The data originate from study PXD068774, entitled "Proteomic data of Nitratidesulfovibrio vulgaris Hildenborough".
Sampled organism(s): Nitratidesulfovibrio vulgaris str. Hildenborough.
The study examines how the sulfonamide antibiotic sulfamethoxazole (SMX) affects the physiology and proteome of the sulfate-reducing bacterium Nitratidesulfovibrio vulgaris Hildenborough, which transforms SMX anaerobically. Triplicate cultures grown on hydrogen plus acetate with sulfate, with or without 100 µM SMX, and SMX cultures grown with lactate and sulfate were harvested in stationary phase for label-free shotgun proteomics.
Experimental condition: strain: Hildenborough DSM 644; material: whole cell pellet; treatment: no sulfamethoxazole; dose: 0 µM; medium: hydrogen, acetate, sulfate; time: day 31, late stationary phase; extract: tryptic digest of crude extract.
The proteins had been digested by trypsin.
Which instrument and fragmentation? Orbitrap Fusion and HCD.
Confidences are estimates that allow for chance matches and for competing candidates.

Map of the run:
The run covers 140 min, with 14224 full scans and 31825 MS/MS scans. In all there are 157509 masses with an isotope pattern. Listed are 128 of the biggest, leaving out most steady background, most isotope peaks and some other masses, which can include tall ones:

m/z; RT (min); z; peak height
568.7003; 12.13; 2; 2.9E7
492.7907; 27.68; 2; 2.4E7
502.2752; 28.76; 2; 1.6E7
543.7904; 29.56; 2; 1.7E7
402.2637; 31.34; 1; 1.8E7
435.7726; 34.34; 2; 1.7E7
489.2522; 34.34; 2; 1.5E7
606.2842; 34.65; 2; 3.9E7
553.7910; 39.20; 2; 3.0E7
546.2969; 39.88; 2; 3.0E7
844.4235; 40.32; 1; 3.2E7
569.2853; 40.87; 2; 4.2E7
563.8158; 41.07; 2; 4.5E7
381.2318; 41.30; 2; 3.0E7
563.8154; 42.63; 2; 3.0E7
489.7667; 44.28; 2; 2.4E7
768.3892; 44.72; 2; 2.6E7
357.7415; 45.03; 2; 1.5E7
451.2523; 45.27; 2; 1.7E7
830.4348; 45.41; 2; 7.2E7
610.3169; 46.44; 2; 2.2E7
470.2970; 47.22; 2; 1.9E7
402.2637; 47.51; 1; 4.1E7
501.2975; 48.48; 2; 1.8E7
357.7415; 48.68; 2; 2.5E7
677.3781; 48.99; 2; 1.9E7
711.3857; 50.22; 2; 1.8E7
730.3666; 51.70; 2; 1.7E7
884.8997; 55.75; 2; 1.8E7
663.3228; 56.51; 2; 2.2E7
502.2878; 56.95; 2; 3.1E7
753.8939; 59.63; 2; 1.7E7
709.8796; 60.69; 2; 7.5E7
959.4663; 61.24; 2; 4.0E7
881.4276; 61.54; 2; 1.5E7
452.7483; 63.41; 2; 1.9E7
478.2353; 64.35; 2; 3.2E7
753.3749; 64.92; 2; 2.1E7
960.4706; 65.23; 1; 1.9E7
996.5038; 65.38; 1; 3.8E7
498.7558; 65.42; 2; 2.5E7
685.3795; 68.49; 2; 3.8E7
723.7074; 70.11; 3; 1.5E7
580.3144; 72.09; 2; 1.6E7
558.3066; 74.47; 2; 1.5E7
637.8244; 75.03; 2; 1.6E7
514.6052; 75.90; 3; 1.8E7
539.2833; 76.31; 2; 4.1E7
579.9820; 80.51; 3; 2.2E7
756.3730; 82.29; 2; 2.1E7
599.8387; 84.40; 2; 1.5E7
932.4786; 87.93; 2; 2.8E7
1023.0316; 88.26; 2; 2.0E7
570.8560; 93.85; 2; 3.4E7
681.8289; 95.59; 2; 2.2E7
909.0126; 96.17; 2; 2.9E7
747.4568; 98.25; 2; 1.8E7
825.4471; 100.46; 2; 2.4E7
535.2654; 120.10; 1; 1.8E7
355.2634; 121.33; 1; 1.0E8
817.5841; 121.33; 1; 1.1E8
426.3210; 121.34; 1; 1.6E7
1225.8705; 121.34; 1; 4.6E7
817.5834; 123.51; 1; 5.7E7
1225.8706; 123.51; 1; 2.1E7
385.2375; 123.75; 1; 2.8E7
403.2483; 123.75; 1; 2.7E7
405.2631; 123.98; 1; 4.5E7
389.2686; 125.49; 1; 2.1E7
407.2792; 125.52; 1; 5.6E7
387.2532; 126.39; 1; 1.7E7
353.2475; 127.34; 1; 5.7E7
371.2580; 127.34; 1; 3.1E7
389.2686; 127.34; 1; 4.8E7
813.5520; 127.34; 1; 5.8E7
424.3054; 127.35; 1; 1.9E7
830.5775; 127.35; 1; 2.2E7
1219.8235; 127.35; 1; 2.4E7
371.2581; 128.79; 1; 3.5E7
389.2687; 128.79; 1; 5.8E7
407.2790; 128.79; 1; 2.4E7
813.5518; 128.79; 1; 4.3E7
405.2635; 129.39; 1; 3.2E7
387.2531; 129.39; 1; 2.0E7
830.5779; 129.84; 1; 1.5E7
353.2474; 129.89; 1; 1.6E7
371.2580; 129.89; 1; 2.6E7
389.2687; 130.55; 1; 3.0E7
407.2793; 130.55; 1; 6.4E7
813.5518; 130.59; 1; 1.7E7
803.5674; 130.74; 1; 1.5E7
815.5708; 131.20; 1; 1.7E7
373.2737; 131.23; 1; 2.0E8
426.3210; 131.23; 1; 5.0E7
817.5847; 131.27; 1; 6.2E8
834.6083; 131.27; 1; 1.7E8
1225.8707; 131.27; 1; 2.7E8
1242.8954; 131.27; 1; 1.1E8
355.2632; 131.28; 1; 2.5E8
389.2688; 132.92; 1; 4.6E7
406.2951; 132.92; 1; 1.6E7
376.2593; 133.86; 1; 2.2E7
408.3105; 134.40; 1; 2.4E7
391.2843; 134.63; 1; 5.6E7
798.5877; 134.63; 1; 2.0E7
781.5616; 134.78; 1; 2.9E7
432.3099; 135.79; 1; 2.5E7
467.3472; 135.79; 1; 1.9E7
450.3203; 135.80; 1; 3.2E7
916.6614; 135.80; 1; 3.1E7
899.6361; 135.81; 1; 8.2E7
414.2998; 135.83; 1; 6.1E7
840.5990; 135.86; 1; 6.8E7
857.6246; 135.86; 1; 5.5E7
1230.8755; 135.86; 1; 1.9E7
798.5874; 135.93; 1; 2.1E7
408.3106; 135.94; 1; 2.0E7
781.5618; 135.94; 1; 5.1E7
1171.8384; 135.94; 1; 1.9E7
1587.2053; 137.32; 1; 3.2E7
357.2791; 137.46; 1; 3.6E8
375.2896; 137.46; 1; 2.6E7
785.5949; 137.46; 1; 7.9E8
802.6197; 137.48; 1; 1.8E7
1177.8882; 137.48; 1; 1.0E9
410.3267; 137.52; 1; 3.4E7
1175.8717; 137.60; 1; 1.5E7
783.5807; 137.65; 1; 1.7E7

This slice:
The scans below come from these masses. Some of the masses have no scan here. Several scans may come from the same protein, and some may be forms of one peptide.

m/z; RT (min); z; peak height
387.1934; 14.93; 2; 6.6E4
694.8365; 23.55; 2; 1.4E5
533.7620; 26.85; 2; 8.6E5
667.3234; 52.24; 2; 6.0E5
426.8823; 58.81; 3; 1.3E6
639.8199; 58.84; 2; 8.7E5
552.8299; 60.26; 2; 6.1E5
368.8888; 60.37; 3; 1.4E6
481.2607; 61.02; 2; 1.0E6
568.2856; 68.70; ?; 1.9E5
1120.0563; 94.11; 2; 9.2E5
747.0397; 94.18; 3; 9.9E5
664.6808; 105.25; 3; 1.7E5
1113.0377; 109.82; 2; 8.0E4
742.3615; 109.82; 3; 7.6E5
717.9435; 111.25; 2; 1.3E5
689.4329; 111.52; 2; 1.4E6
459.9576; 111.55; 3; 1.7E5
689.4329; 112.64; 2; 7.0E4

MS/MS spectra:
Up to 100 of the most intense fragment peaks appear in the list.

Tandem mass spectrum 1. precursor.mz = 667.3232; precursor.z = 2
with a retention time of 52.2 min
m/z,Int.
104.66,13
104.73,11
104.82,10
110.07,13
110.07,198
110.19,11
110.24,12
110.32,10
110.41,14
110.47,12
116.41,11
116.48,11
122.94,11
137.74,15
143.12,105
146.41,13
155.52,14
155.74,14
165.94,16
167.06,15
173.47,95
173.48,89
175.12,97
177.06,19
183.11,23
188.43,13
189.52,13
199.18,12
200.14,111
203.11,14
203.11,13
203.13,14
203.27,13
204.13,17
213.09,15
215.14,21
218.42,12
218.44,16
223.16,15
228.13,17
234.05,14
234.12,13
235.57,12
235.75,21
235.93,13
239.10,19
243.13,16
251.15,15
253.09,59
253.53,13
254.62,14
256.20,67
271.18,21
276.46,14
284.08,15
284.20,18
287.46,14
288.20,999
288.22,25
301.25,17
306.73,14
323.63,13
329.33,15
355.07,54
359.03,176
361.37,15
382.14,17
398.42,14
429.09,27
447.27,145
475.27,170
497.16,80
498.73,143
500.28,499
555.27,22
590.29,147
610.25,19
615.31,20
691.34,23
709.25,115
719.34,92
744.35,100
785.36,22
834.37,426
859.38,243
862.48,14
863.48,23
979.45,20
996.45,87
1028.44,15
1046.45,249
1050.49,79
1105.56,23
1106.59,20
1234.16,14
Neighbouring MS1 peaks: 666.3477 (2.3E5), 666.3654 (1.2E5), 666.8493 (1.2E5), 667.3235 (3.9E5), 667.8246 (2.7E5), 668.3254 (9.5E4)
Sequence: [Gln->pyro-Glu]-QLLHDEDPDIR (0.99)
Labelled peaks:
* 110.07 = H immonium
* 175.12 = y1
* 213.09 = DP internal
* 223.16 = LH-CO internal
* 251.15 = LH internal
* 253.09 = HD internal
* 271.18 = y2-NH3
* 288.20 = y2
* 382.14 = HDE internal
* 447.27 = a4
* 475.27 = b4
* 497.16 = HDED internal
* 498.73 = y8²⁺
* 500.28 = y4
* 555.27 = y9²⁺
* 590.29 = b5
* 615.31 = y5
* 691.34 = a6
* 719.34 = b6
* 744.35 = y6
* 834.37 = b7
* 859.38 = y7
* 996.45 = y8
* 1028.44 = b9-H2O
* 1046.45 = b9

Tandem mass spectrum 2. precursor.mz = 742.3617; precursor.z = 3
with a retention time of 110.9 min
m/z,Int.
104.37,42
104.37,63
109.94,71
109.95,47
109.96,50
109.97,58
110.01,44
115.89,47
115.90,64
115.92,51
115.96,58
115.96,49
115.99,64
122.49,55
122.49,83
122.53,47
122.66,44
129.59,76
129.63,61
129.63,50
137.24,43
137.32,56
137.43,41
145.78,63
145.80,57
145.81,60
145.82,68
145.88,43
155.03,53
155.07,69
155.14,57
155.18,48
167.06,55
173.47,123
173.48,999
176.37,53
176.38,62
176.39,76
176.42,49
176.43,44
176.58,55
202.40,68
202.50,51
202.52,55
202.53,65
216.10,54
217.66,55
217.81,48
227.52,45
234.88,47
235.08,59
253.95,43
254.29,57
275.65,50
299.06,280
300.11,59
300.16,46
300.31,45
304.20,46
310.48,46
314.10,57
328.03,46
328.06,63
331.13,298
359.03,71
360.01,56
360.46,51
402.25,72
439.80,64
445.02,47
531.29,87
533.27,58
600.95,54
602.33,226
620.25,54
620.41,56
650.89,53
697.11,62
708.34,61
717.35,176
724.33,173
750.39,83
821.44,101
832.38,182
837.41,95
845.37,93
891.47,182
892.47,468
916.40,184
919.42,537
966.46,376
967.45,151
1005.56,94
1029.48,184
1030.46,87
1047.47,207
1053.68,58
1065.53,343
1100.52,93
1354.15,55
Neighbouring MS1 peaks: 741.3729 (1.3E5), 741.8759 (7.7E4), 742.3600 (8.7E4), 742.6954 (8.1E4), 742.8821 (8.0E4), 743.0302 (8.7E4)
Sequence: SEEQHILEVLQSDDAEQVR (0.99)
Labelled peaks:
* 331.13 = QSD internal
* 402.25 = y3
* 531.29 = y4
* 533.27 = b9²⁺
* 602.33 = y5
* 717.35 = y6
* 724.33 = b6
* 832.38 = y7
* 837.41 = b7
* 919.42 = y8
* 966.46 = b8
* 967.45 = b17-H2O²⁺
* 1030.46 = y9-NH3
* 1047.47 = y9
* 1065.53 = b9

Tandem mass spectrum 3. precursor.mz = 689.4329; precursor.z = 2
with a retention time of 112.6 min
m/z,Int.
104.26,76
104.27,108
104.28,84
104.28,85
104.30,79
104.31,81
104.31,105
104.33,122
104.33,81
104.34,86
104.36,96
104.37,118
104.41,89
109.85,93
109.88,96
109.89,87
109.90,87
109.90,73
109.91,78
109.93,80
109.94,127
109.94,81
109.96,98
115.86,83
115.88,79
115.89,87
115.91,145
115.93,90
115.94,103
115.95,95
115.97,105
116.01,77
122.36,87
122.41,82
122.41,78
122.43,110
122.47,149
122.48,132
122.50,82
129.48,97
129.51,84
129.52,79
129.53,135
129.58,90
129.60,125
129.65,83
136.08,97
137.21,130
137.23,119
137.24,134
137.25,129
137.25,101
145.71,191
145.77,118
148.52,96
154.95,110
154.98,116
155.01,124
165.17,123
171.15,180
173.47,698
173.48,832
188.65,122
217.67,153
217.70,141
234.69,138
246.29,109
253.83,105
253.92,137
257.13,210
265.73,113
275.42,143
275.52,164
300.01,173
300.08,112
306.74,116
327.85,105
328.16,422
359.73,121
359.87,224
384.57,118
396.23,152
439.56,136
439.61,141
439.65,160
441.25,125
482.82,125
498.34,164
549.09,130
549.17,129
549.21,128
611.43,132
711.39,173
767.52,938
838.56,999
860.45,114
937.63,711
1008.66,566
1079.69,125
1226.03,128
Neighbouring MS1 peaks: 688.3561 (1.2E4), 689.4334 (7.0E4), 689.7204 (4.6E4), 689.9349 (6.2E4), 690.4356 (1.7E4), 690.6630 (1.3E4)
Sequence: IGGAAAVAGVIPLLR (0.99)
Labelled peaks:
* 257.13 = GGAA internal
* 441.25 = b6
* 498.34 = y4
* 611.43 = y5
* 767.52 = y7
* 838.56 = y8
* 937.63 = y9
* 1008.66 = y10
* 1079.69 = y11

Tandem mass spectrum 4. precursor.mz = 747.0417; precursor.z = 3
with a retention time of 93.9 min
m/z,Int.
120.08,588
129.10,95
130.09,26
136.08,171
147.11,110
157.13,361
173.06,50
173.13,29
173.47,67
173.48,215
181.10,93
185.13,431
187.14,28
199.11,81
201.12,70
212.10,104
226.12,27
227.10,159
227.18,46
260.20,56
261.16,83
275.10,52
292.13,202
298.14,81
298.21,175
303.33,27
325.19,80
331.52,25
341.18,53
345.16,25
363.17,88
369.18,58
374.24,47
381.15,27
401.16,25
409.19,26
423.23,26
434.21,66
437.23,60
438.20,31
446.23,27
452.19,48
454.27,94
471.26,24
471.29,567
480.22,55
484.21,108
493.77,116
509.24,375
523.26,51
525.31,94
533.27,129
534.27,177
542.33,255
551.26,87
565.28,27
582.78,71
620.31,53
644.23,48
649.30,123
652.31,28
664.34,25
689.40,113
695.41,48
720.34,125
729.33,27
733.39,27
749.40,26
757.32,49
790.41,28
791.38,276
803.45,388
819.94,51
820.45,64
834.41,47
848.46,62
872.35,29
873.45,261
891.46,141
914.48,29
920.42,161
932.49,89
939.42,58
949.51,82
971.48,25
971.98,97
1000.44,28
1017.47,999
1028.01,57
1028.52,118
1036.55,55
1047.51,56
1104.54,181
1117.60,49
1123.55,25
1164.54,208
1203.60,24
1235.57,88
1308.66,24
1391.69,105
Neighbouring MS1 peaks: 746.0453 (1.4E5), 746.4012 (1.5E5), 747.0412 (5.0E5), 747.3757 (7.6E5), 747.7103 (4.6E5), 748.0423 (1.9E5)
Sequence: YQAAVSLGTLAFPEAADC[Carbamidomethyl]LNK (0.99)
Labelled peaks:
* 120.08 = F immonium
* 129.10 = y1-H2O
* 130.09 = y1-NH3
* 136.08 = Y immonium
* 147.11 = y1
* 173.13 = SL-CO internal
* 199.11 = PE-CO internal
* 201.12 = SL internal
* 227.10 = PE internal
* 261.16 = y2
* 275.10 = b2-NH3
* 292.13 = b2
* 298.14 = PEA internal
* 345.16 = b3-H2O
* 363.17 = b3
* 369.18 = PEAA internal
* 374.24 = y3
* 434.21 = b4
* 484.21 = PEAAD internal
* 509.24 = y9²⁺
* 533.27 = b5
* 534.27 = y4
* 582.78 = y10²⁺
* 620.31 = b6
* 644.23 = PEAADC[Carbamidomethyl] internal
* 649.30 = y5
* 720.34 = y6
* 733.39 = b7
* 790.41 = b8
* 791.38 = y7
* 873.45 = b9-H2O
* 891.46 = b9
* 920.42 = y8
* 1000.44 = y9-NH3
* 1017.47 = y9
* 1164.54 = y10
* 1235.57 = y11
Likely co-fragmented peptide: ALLAADGHVTSVGDEGGFAPNLK [z=3] - b2 185.13, y2 260.20, b3 298.21, y4 471.29, y5 542.33, y6 689.40, b8 749.40, y8 803.45, b9 848.46, y9 932.49, b10 949.51, b11 1036.55, y10 1047.51, y11 1104.54, y12 1203.60, y14 1391.69

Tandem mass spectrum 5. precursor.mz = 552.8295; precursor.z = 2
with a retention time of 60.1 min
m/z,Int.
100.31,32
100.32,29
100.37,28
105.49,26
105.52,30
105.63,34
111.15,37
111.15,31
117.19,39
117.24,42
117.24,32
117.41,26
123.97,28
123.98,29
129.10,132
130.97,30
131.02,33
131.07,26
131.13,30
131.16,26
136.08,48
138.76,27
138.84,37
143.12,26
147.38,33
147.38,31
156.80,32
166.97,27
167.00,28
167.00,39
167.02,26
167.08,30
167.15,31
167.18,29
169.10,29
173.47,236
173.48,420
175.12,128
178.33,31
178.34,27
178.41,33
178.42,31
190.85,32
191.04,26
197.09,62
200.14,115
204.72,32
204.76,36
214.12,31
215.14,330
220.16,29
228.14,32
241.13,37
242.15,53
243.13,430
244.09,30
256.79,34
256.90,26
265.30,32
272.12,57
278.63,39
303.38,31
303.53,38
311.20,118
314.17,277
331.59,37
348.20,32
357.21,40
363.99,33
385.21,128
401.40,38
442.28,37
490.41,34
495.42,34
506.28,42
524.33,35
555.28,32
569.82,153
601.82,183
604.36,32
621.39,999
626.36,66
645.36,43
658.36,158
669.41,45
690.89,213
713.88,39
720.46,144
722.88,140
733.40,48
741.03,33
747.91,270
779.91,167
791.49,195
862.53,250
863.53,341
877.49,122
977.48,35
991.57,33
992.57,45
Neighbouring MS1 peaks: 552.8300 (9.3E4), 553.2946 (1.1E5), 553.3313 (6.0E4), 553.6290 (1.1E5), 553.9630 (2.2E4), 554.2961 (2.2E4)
Sequence: LEAAVPHLVR (0.99)
Labelled peaks:
* 175.12 = y1
* 215.14 = a2
* 242.15 = AAV internal
* 243.13 = b2
* 272.12 = EAA internal
* 311.20 = y5²⁺
* 314.17 = b3
* 348.20 = PHL internal
* 357.21 = a4
* 385.21 = b4
* 524.33 = y4
* 604.36 = y5-NH3
* 621.39 = y5
* 720.46 = y6
* 791.49 = y7
* 862.53 = y8
* 991.57 = y9

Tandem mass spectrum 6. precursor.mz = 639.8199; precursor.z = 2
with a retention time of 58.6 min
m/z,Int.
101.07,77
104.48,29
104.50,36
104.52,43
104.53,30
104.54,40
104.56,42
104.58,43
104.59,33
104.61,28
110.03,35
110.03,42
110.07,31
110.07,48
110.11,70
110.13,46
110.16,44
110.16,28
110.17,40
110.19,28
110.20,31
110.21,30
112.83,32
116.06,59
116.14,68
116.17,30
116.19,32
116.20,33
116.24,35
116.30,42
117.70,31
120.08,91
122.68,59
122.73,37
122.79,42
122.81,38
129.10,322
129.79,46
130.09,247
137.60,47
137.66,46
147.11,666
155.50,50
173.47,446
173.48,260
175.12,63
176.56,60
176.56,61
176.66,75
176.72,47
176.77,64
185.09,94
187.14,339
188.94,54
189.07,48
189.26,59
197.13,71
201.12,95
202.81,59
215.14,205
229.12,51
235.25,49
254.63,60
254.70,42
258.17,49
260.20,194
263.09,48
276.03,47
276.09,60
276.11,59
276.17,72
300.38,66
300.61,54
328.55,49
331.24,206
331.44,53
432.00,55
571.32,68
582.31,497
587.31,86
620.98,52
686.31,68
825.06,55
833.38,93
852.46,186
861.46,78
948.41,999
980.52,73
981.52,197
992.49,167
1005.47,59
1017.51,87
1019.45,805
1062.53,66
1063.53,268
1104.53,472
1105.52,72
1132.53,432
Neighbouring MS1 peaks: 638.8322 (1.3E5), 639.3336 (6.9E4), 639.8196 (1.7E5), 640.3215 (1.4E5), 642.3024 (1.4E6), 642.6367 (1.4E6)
Sequence: DIGRDEFDALK (0.99)
Labelled peaks:
* 120.08 = F immonium
* 129.10 = y1-H2O
* 130.09 = y1-NH3
* 147.11 = y1
* 201.12 = a2
* 229.12 = b2
* 260.20 = y2
* 331.24 = y3
* 582.31 = y10²⁺
* 686.31 = b6
* 833.38 = b7
* 948.41 = b8
* 1019.45 = b9
* 1104.53 = a10
* 1132.53 = b10

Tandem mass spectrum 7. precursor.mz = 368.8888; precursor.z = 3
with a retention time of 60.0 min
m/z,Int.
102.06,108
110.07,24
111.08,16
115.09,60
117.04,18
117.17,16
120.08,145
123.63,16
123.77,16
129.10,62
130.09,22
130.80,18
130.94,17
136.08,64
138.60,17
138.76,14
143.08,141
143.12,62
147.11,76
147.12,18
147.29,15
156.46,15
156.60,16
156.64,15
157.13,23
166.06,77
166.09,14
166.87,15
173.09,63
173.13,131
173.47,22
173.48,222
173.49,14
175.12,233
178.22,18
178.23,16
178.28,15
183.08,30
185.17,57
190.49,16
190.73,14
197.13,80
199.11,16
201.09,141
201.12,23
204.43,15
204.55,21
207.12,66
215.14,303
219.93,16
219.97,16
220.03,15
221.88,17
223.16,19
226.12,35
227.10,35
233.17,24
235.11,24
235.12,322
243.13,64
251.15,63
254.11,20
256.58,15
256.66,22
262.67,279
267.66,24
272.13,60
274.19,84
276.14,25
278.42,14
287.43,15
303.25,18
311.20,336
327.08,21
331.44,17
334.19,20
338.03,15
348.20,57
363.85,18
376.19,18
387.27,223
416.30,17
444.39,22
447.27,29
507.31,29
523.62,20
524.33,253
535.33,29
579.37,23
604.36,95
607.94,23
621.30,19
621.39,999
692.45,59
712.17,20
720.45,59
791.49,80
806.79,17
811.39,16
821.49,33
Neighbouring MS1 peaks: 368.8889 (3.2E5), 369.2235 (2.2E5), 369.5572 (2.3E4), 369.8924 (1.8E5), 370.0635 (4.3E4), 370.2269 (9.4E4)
The same neutral mass as scan 5, in a different charge state and at about the same time. Recurring here: scan 5's b2, y1, y4, y5, y5²⁺, y6 and y7.
Sequence: LEAAVPHLVR (0.99)
Labelled peaks:
* 102.06 = E immonium
* 110.07 = H immonium
* 115.09 = AA-CO internal
* 143.08 = AA internal
* 173.09 = EA-CO internal
* 175.12 = y1
* 183.08 = EA-H2O internal
* 197.13 = VP internal
* 201.09 = EA internal
* 207.12 = PH-CO internal
* 215.14 = a2
* 223.16 = HL-CO internal
* 235.12 = PH internal
* 243.13 = b2
* 251.15 = HL internal
* 254.11 = EAA-H2O internal
* 262.67 = y4²⁺
* 272.13 = EAA internal
* 274.19 = y2
* 311.20 = y5²⁺
* 334.19 = VPH internal
* 348.20 = PHL internal
* 387.27 = y3
* 447.27 = VPHL internal
* 507.31 = y4-NH3
* 524.33 = y4
* 604.36 = y5-NH3
* 621.39 = y5
* 720.45 = y6
* 791.49 = y7

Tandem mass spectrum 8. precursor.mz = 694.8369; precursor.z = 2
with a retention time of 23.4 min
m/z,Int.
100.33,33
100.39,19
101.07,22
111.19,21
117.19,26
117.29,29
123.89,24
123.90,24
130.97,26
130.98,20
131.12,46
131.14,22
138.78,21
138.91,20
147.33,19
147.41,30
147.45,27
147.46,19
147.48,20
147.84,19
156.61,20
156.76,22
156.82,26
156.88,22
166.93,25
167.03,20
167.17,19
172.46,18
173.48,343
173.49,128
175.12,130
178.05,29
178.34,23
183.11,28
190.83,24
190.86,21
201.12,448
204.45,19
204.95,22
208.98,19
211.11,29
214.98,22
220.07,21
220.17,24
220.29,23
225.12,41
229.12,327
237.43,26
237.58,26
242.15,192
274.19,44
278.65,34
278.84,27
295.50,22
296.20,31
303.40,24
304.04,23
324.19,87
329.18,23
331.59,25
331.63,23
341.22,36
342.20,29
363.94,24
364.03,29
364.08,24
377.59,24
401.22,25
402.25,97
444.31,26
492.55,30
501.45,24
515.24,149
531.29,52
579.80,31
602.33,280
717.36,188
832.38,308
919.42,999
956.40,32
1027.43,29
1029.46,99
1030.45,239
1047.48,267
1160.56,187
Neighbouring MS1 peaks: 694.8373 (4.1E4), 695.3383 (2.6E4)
Relative to scan 2, this peptide measures about 836.40 Da lighter. The peaks in common include scan 2's y3, y4, y5, y6, y7, y8 and y9. Shifted by that mass: scan 2's b9 to 229.12 (b2 here).
Sequence: EVLQSDDAEQVR (0.99)
Labelled peaks:
* 101.07 = Q immonium
* 175.12 = y1
* 201.12 = a2
* 211.11 = b2-H2O
* 229.12 = b2
* 242.15 = LQ internal
* 274.19 = y2
* 324.19 = b3-H2O
* 329.18 = LQS internal
* 341.22 = VLQ internal
* 342.20 = b3
* 402.25 = y3
* 515.24 = y9-H2O²⁺
* 531.29 = y4
* 602.33 = y5
* 717.36 = y6
* 832.38 = y7
* 919.42 = y8
* 1029.46 = y9-H2O
* 1030.45 = y9-NH3
* 1047.48 = y9
* 1160.56 = y10

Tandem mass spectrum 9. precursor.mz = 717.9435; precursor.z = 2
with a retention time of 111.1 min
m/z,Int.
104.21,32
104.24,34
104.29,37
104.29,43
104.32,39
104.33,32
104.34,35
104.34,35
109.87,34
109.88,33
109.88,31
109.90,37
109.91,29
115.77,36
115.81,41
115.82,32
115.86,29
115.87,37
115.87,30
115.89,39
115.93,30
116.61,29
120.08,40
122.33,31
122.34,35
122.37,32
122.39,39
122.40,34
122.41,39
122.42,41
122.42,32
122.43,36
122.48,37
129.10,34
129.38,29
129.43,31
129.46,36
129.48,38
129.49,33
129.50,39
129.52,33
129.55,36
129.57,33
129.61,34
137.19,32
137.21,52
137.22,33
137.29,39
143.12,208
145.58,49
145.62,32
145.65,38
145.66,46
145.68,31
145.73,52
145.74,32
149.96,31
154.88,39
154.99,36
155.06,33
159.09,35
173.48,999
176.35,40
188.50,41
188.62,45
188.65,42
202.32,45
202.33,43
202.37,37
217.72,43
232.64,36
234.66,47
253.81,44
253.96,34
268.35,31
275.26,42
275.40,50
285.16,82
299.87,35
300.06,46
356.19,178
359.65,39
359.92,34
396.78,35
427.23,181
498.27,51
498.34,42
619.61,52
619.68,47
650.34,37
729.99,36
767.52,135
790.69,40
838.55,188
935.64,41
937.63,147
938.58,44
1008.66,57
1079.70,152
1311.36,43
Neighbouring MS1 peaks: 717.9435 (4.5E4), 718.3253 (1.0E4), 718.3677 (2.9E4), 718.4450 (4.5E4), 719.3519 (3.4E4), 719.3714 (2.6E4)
Against scan 3, this peptide measures about 57.02 Da heavier. The peaks in common include that scan's y4, y7, y8, y9, y10 and y11. Moved by the same mass: that scan's b6 to 498.27.
Sequence: [Carbamidomethyl]-IGGAAAVAGVIPLLR (0.75)
Labelled peaks:
* 143.12 = a1
* 285.16 = b3
* 356.19 = b4
* 427.23 = b5
* 498.27 = b6
* 498.34 = y4
* 767.52 = y7
* 838.55 = y8
* 937.63 = y9
* 1008.66 = y10
* 1079.70 = y11

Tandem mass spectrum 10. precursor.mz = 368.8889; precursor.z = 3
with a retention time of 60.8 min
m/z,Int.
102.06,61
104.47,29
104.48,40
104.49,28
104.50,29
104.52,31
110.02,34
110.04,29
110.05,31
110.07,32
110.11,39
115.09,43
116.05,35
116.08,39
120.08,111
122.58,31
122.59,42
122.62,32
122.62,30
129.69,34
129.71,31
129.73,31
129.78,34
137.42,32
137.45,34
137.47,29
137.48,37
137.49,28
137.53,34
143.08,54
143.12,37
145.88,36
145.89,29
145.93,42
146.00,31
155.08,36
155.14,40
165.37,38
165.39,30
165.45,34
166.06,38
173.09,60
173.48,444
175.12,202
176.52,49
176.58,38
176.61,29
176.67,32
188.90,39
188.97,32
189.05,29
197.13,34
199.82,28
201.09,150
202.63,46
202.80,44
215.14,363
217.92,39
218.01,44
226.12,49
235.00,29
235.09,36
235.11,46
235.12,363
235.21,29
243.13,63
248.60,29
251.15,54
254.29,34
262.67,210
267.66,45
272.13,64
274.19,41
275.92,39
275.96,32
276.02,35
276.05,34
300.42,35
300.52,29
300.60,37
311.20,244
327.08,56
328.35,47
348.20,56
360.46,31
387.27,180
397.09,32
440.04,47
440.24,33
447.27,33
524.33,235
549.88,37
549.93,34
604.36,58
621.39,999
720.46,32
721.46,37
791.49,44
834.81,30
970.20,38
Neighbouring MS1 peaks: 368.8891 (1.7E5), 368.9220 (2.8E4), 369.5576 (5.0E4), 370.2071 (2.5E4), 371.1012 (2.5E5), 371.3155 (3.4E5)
Same precursor as scan 7. Recurring here: scan 7's y2, y3, y4, y4²⁺, y5, y5²⁺, y6 and y7.
Sequence: LEAAVPHLVR (0.99)
Labelled peaks:
* 102.06 = E immonium
* 110.07 = H immonium
* 175.12 = y1
* 215.14 = a2
* 243.13 = b2
* 262.67 = y4²⁺
* 272.13 = EAA internal
* 274.19 = y2
* 311.20 = y5²⁺
* 348.20 = PHL internal
* 387.27 = y3
* 447.27 = VPHL internal
* 524.33 = y4
* 604.36 = y5-NH3
* 621.39 = y5
* 720.46 = y6
* 791.49 = y7

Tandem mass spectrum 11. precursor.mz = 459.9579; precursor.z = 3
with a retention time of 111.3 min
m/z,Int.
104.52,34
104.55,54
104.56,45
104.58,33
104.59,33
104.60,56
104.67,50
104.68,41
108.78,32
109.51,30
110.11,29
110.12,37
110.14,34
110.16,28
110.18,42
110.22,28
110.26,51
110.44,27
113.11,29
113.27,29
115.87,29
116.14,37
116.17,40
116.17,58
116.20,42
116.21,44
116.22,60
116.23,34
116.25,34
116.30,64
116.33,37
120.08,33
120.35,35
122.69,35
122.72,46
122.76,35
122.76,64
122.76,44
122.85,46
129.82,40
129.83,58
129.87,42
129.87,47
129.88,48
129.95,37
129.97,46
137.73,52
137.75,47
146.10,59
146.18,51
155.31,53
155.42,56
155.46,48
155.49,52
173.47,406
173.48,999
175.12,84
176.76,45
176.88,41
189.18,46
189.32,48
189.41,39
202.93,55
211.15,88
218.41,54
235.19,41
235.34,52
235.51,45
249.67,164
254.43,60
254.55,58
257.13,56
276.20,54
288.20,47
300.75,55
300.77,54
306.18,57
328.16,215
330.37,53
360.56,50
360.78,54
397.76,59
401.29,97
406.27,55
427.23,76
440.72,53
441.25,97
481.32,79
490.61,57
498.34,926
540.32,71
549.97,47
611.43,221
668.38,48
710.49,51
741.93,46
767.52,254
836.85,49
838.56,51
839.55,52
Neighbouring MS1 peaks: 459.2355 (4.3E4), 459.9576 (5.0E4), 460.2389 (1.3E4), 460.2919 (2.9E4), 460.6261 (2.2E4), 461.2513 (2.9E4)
Same neutral mass as scan 3, at another charge. Recurring here: that scan's b6, y4, y5, y7 and y8.
Sequence: IGGAAAVAGVIPLLR (0.99)
Labelled peaks:
* 175.12 = y1
* 249.67 = y4²⁺
* 257.13 = GGAA internal
* 288.20 = y2
* 401.29 = y3
* 441.25 = b6
* 481.32 = y4-NH3
* 498.34 = y4
* 540.32 = b7
* 611.43 = y5
* 668.38 = b9
* 710.49 = y6
* 767.52 = y7
* 838.56 = y8

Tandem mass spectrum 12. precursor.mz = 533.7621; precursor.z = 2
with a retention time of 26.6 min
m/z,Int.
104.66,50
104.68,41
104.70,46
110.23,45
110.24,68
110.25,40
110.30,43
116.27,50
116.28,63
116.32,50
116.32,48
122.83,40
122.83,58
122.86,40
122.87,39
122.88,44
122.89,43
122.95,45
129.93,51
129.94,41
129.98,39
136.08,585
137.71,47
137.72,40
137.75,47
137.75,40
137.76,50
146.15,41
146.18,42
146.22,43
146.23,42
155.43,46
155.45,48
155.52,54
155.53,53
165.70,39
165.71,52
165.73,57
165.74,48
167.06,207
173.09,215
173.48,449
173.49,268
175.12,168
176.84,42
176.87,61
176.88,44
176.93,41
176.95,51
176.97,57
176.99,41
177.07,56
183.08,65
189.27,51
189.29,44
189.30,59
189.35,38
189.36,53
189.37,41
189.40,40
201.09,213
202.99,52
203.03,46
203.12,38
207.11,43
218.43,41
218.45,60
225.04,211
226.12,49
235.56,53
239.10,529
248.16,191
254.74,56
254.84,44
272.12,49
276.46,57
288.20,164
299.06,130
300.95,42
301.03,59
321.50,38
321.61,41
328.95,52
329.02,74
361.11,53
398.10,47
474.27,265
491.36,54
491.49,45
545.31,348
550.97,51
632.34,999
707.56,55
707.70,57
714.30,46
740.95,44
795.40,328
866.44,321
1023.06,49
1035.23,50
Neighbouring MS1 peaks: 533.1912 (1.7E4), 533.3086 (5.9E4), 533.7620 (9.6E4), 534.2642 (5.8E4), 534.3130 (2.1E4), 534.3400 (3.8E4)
Sequence: EAAYSAGELR (0.99)
Labelled peaks:
* 136.08 = Y immonium
* 173.09 = a2
* 175.12 = y1
* 183.08 = b2-H2O
* 201.09 = b2
* 272.12 = b3
* 288.20 = y2
* 474.27 = y4
* 545.31 = y5
* 632.34 = y6
* 795.40 = y7
* 866.44 = y8

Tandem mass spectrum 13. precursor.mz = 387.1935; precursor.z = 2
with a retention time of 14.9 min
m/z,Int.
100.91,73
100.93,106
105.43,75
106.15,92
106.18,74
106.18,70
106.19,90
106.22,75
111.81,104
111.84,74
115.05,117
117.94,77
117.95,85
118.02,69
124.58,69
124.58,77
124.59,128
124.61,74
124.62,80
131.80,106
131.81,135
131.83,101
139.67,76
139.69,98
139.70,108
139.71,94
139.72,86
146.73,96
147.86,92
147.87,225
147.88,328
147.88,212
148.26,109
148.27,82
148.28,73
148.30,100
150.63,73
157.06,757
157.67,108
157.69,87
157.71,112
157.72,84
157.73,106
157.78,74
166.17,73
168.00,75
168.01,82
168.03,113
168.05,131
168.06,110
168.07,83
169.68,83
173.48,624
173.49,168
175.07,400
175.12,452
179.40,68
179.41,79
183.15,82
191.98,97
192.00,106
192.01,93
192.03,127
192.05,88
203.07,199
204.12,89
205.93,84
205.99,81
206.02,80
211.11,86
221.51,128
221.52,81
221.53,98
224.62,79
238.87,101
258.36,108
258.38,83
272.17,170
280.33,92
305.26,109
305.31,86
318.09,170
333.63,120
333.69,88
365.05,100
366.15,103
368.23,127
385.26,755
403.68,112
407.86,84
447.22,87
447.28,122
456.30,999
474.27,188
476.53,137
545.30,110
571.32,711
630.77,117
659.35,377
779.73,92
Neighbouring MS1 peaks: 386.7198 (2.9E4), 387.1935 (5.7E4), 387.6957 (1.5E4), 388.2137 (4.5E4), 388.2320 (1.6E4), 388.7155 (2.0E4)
Sequence: SDDAPIR (0.90)
Labelled peaks:
* 175.07 = a2
* 175.12 = y1
* 203.07 = b2
* 318.09 = b3
* 368.23 = y3-NH3
* 385.26 = y3
* 456.30 = y4
* 571.32 = y5

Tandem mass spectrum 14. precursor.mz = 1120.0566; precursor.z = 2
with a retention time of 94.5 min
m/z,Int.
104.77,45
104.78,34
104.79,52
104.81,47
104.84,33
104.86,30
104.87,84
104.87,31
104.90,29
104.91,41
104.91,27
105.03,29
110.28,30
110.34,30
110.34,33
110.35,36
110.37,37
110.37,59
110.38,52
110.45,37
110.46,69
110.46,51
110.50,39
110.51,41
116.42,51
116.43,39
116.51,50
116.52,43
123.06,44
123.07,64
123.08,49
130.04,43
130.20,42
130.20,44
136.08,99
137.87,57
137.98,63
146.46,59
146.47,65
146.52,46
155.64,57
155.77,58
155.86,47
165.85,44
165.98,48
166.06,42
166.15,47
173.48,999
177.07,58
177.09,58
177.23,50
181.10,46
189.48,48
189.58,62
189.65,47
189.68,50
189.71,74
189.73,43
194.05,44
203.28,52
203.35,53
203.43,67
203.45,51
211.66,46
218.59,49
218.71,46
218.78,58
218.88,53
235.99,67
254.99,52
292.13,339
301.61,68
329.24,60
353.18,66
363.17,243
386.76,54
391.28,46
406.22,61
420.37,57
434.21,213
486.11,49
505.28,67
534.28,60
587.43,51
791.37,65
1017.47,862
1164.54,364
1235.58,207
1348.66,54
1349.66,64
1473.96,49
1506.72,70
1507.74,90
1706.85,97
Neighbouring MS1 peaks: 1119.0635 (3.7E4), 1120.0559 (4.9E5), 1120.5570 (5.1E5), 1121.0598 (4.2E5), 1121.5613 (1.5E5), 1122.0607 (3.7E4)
Same neutral mass as scan 4, at another charge. Shared peaks include that scan's b2, b3, b4, y4, y7, y9, y10 and y11.
Sequence: YQAAVSLGTLAFPEAADC[Carbamidomethyl]LNK (0.99)
Labelled peaks:
* 136.08 = Y immonium
* 292.13 = b2
* 363.17 = b3
* 434.21 = b4
* 534.28 = y4
* 791.37 = y7
* 1017.47 = y9
* 1164.54 = y10
* 1235.58 = y11
* 1348.66 = y12
* 1349.66 = y12 13C
* 1506.72 = y14
* 1507.74 = y14 13C
* 1706.85 = y16

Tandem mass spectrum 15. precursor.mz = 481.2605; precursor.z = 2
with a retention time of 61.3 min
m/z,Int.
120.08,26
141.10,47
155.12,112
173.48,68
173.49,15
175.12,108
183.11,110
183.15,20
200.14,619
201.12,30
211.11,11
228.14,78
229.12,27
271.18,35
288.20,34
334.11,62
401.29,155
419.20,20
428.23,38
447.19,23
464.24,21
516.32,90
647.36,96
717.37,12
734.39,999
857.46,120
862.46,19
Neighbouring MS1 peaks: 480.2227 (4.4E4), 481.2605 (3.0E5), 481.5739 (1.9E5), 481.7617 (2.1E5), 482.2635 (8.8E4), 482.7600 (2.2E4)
Sequence: NISMDILR (0.99)
Labelled peaks:
* 175.12 = y1
* 183.11 = IS-H2O internal
* 200.14 = a2
* 201.12 = IS internal
* 211.11 = b2-NH3
* 228.14 = b2
* 229.12 = DI internal
* 271.18 = y2-NH3
* 288.20 = y2
* 334.11 = SMD internal
* 401.29 = y3
* 447.19 = ISMD internal
* 516.32 = y4
* 647.36 = y5
* 717.37 = y6-NH3
* 734.39 = y6

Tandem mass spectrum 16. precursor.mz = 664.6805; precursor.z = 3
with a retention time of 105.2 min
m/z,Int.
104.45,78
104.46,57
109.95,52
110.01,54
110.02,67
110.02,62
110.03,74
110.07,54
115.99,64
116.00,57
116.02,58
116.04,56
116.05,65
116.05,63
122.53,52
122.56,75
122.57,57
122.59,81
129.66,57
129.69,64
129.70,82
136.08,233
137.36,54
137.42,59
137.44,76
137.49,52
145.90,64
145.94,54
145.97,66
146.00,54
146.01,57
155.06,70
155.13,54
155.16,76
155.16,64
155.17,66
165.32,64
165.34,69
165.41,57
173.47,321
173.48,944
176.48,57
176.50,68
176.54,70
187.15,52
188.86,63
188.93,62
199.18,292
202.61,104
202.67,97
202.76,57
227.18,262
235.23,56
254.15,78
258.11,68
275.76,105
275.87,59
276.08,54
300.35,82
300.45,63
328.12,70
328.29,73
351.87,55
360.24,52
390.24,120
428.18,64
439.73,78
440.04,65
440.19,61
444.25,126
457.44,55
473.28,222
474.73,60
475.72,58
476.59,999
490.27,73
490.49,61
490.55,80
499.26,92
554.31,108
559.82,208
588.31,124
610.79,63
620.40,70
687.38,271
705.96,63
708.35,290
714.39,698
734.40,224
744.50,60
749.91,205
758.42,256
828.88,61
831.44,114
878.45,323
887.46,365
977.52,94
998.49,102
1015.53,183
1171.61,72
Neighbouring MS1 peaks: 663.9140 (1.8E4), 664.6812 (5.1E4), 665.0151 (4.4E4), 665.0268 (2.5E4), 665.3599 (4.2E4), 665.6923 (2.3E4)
Sequence: HLQSQNIGVQEAVDNALR (0.99)
Labelled peaks:
* 439.73 = b8²⁺
* 473.28 = y4
* 499.26 = y9-H2O²⁺
* 588.31 = y5
* 687.38 = y6
* 708.35 = b6
* 758.42 = y7
* 878.45 = b8
* 887.46 = y8
* 977.52 = b9
* 998.49 = y9-NH3
* 1015.53 = y9
* 1171.61 = y11

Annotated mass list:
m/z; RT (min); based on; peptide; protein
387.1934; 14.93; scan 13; SDDAPIR; PBS lyase HEAT domain protein repeat-containing protein (Q72AC0)
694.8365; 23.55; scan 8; EVLQSDDAEQVR; PBS lyase HEAT domain protein repeat-containing protein (Q72AC0)
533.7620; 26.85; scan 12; EAAYSAGELR; PBS lyase HEAT domain protein repeat-containing protein (Q72AC0)
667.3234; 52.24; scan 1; [Gln->pyro-Glu]-QLLHDEDPDIR; PBS lyase HEAT domain protein repeat-containing protein (Q72AC0)
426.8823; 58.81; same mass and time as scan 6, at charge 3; DIGRDEFDALK; PBS lyase HEAT domain protein repeat-containing protein (Q72AC0)
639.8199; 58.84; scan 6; DIGRDEFDALK; PBS lyase HEAT domain protein repeat-containing protein (Q72AC0)
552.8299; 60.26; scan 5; LEAAVPHLVR; PBS lyase HEAT domain protein repeat-containing protein (Q72AC0)
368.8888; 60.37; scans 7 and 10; LEAAVPHLVR; PBS lyase HEAT domain protein repeat-containing protein (Q72AC0)
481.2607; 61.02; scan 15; NISMDILR; PBS lyase HEAT domain protein repeat-containing protein (Q72AC0)
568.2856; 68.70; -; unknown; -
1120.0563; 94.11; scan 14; YQAAVSLGTLAFPEAADC[Carbamidomethyl]LNK; PBS lyase HEAT domain protein repeat-containing protein (Q72AC0)
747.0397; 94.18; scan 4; YQAAVSLGTLAFPEAADC[Carbamidomethyl]LNK; PBS lyase HEAT domain protein repeat-containing protein (Q72AC0)
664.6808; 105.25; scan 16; HLQSQNIGVQEAVDNALR; PBS lyase HEAT domain protein repeat-containing protein (Q72AC0)
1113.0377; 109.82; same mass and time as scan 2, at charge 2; SEEQHILEVLQSDDAEQVR; PBS lyase HEAT domain protein repeat-containing protein (Q72AC0)
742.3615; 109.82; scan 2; SEEQHILEVLQSDDAEQVR; PBS lyase HEAT domain protein repeat-containing protein (Q72AC0)
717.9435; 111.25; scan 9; [Carbamidomethyl]-IGGAAAVAGVIPLLR (uncertain); PBS lyase HEAT domain protein repeat-containing protein (Q72AC0), if the peptide is right
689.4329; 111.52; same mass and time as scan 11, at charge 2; IGGAAAVAGVIPLLR; PBS lyase HEAT domain protein repeat-containing protein (Q72AC0)
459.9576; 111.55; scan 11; IGGAAAVAGVIPLLR; PBS lyase HEAT domain protein repeat-containing protein (Q72AC0)
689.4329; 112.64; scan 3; IGGAAAVAGVIPLLR; PBS lyase HEAT domain protein repeat-containing protein (Q72AC0)

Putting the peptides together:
- Scans 1, 2, 3, 4, 5, 6, 7, 8, 10, 11, 12, 13, 14, 15 and 16: 11 peptides of PBS lyase HEAT domain protein repeat-containing protein (DVU_2077, Q72AC0). These scans cover residues 2-58, 60-111 and 144-164 of its 642 residues. Scan 9 may belong here too.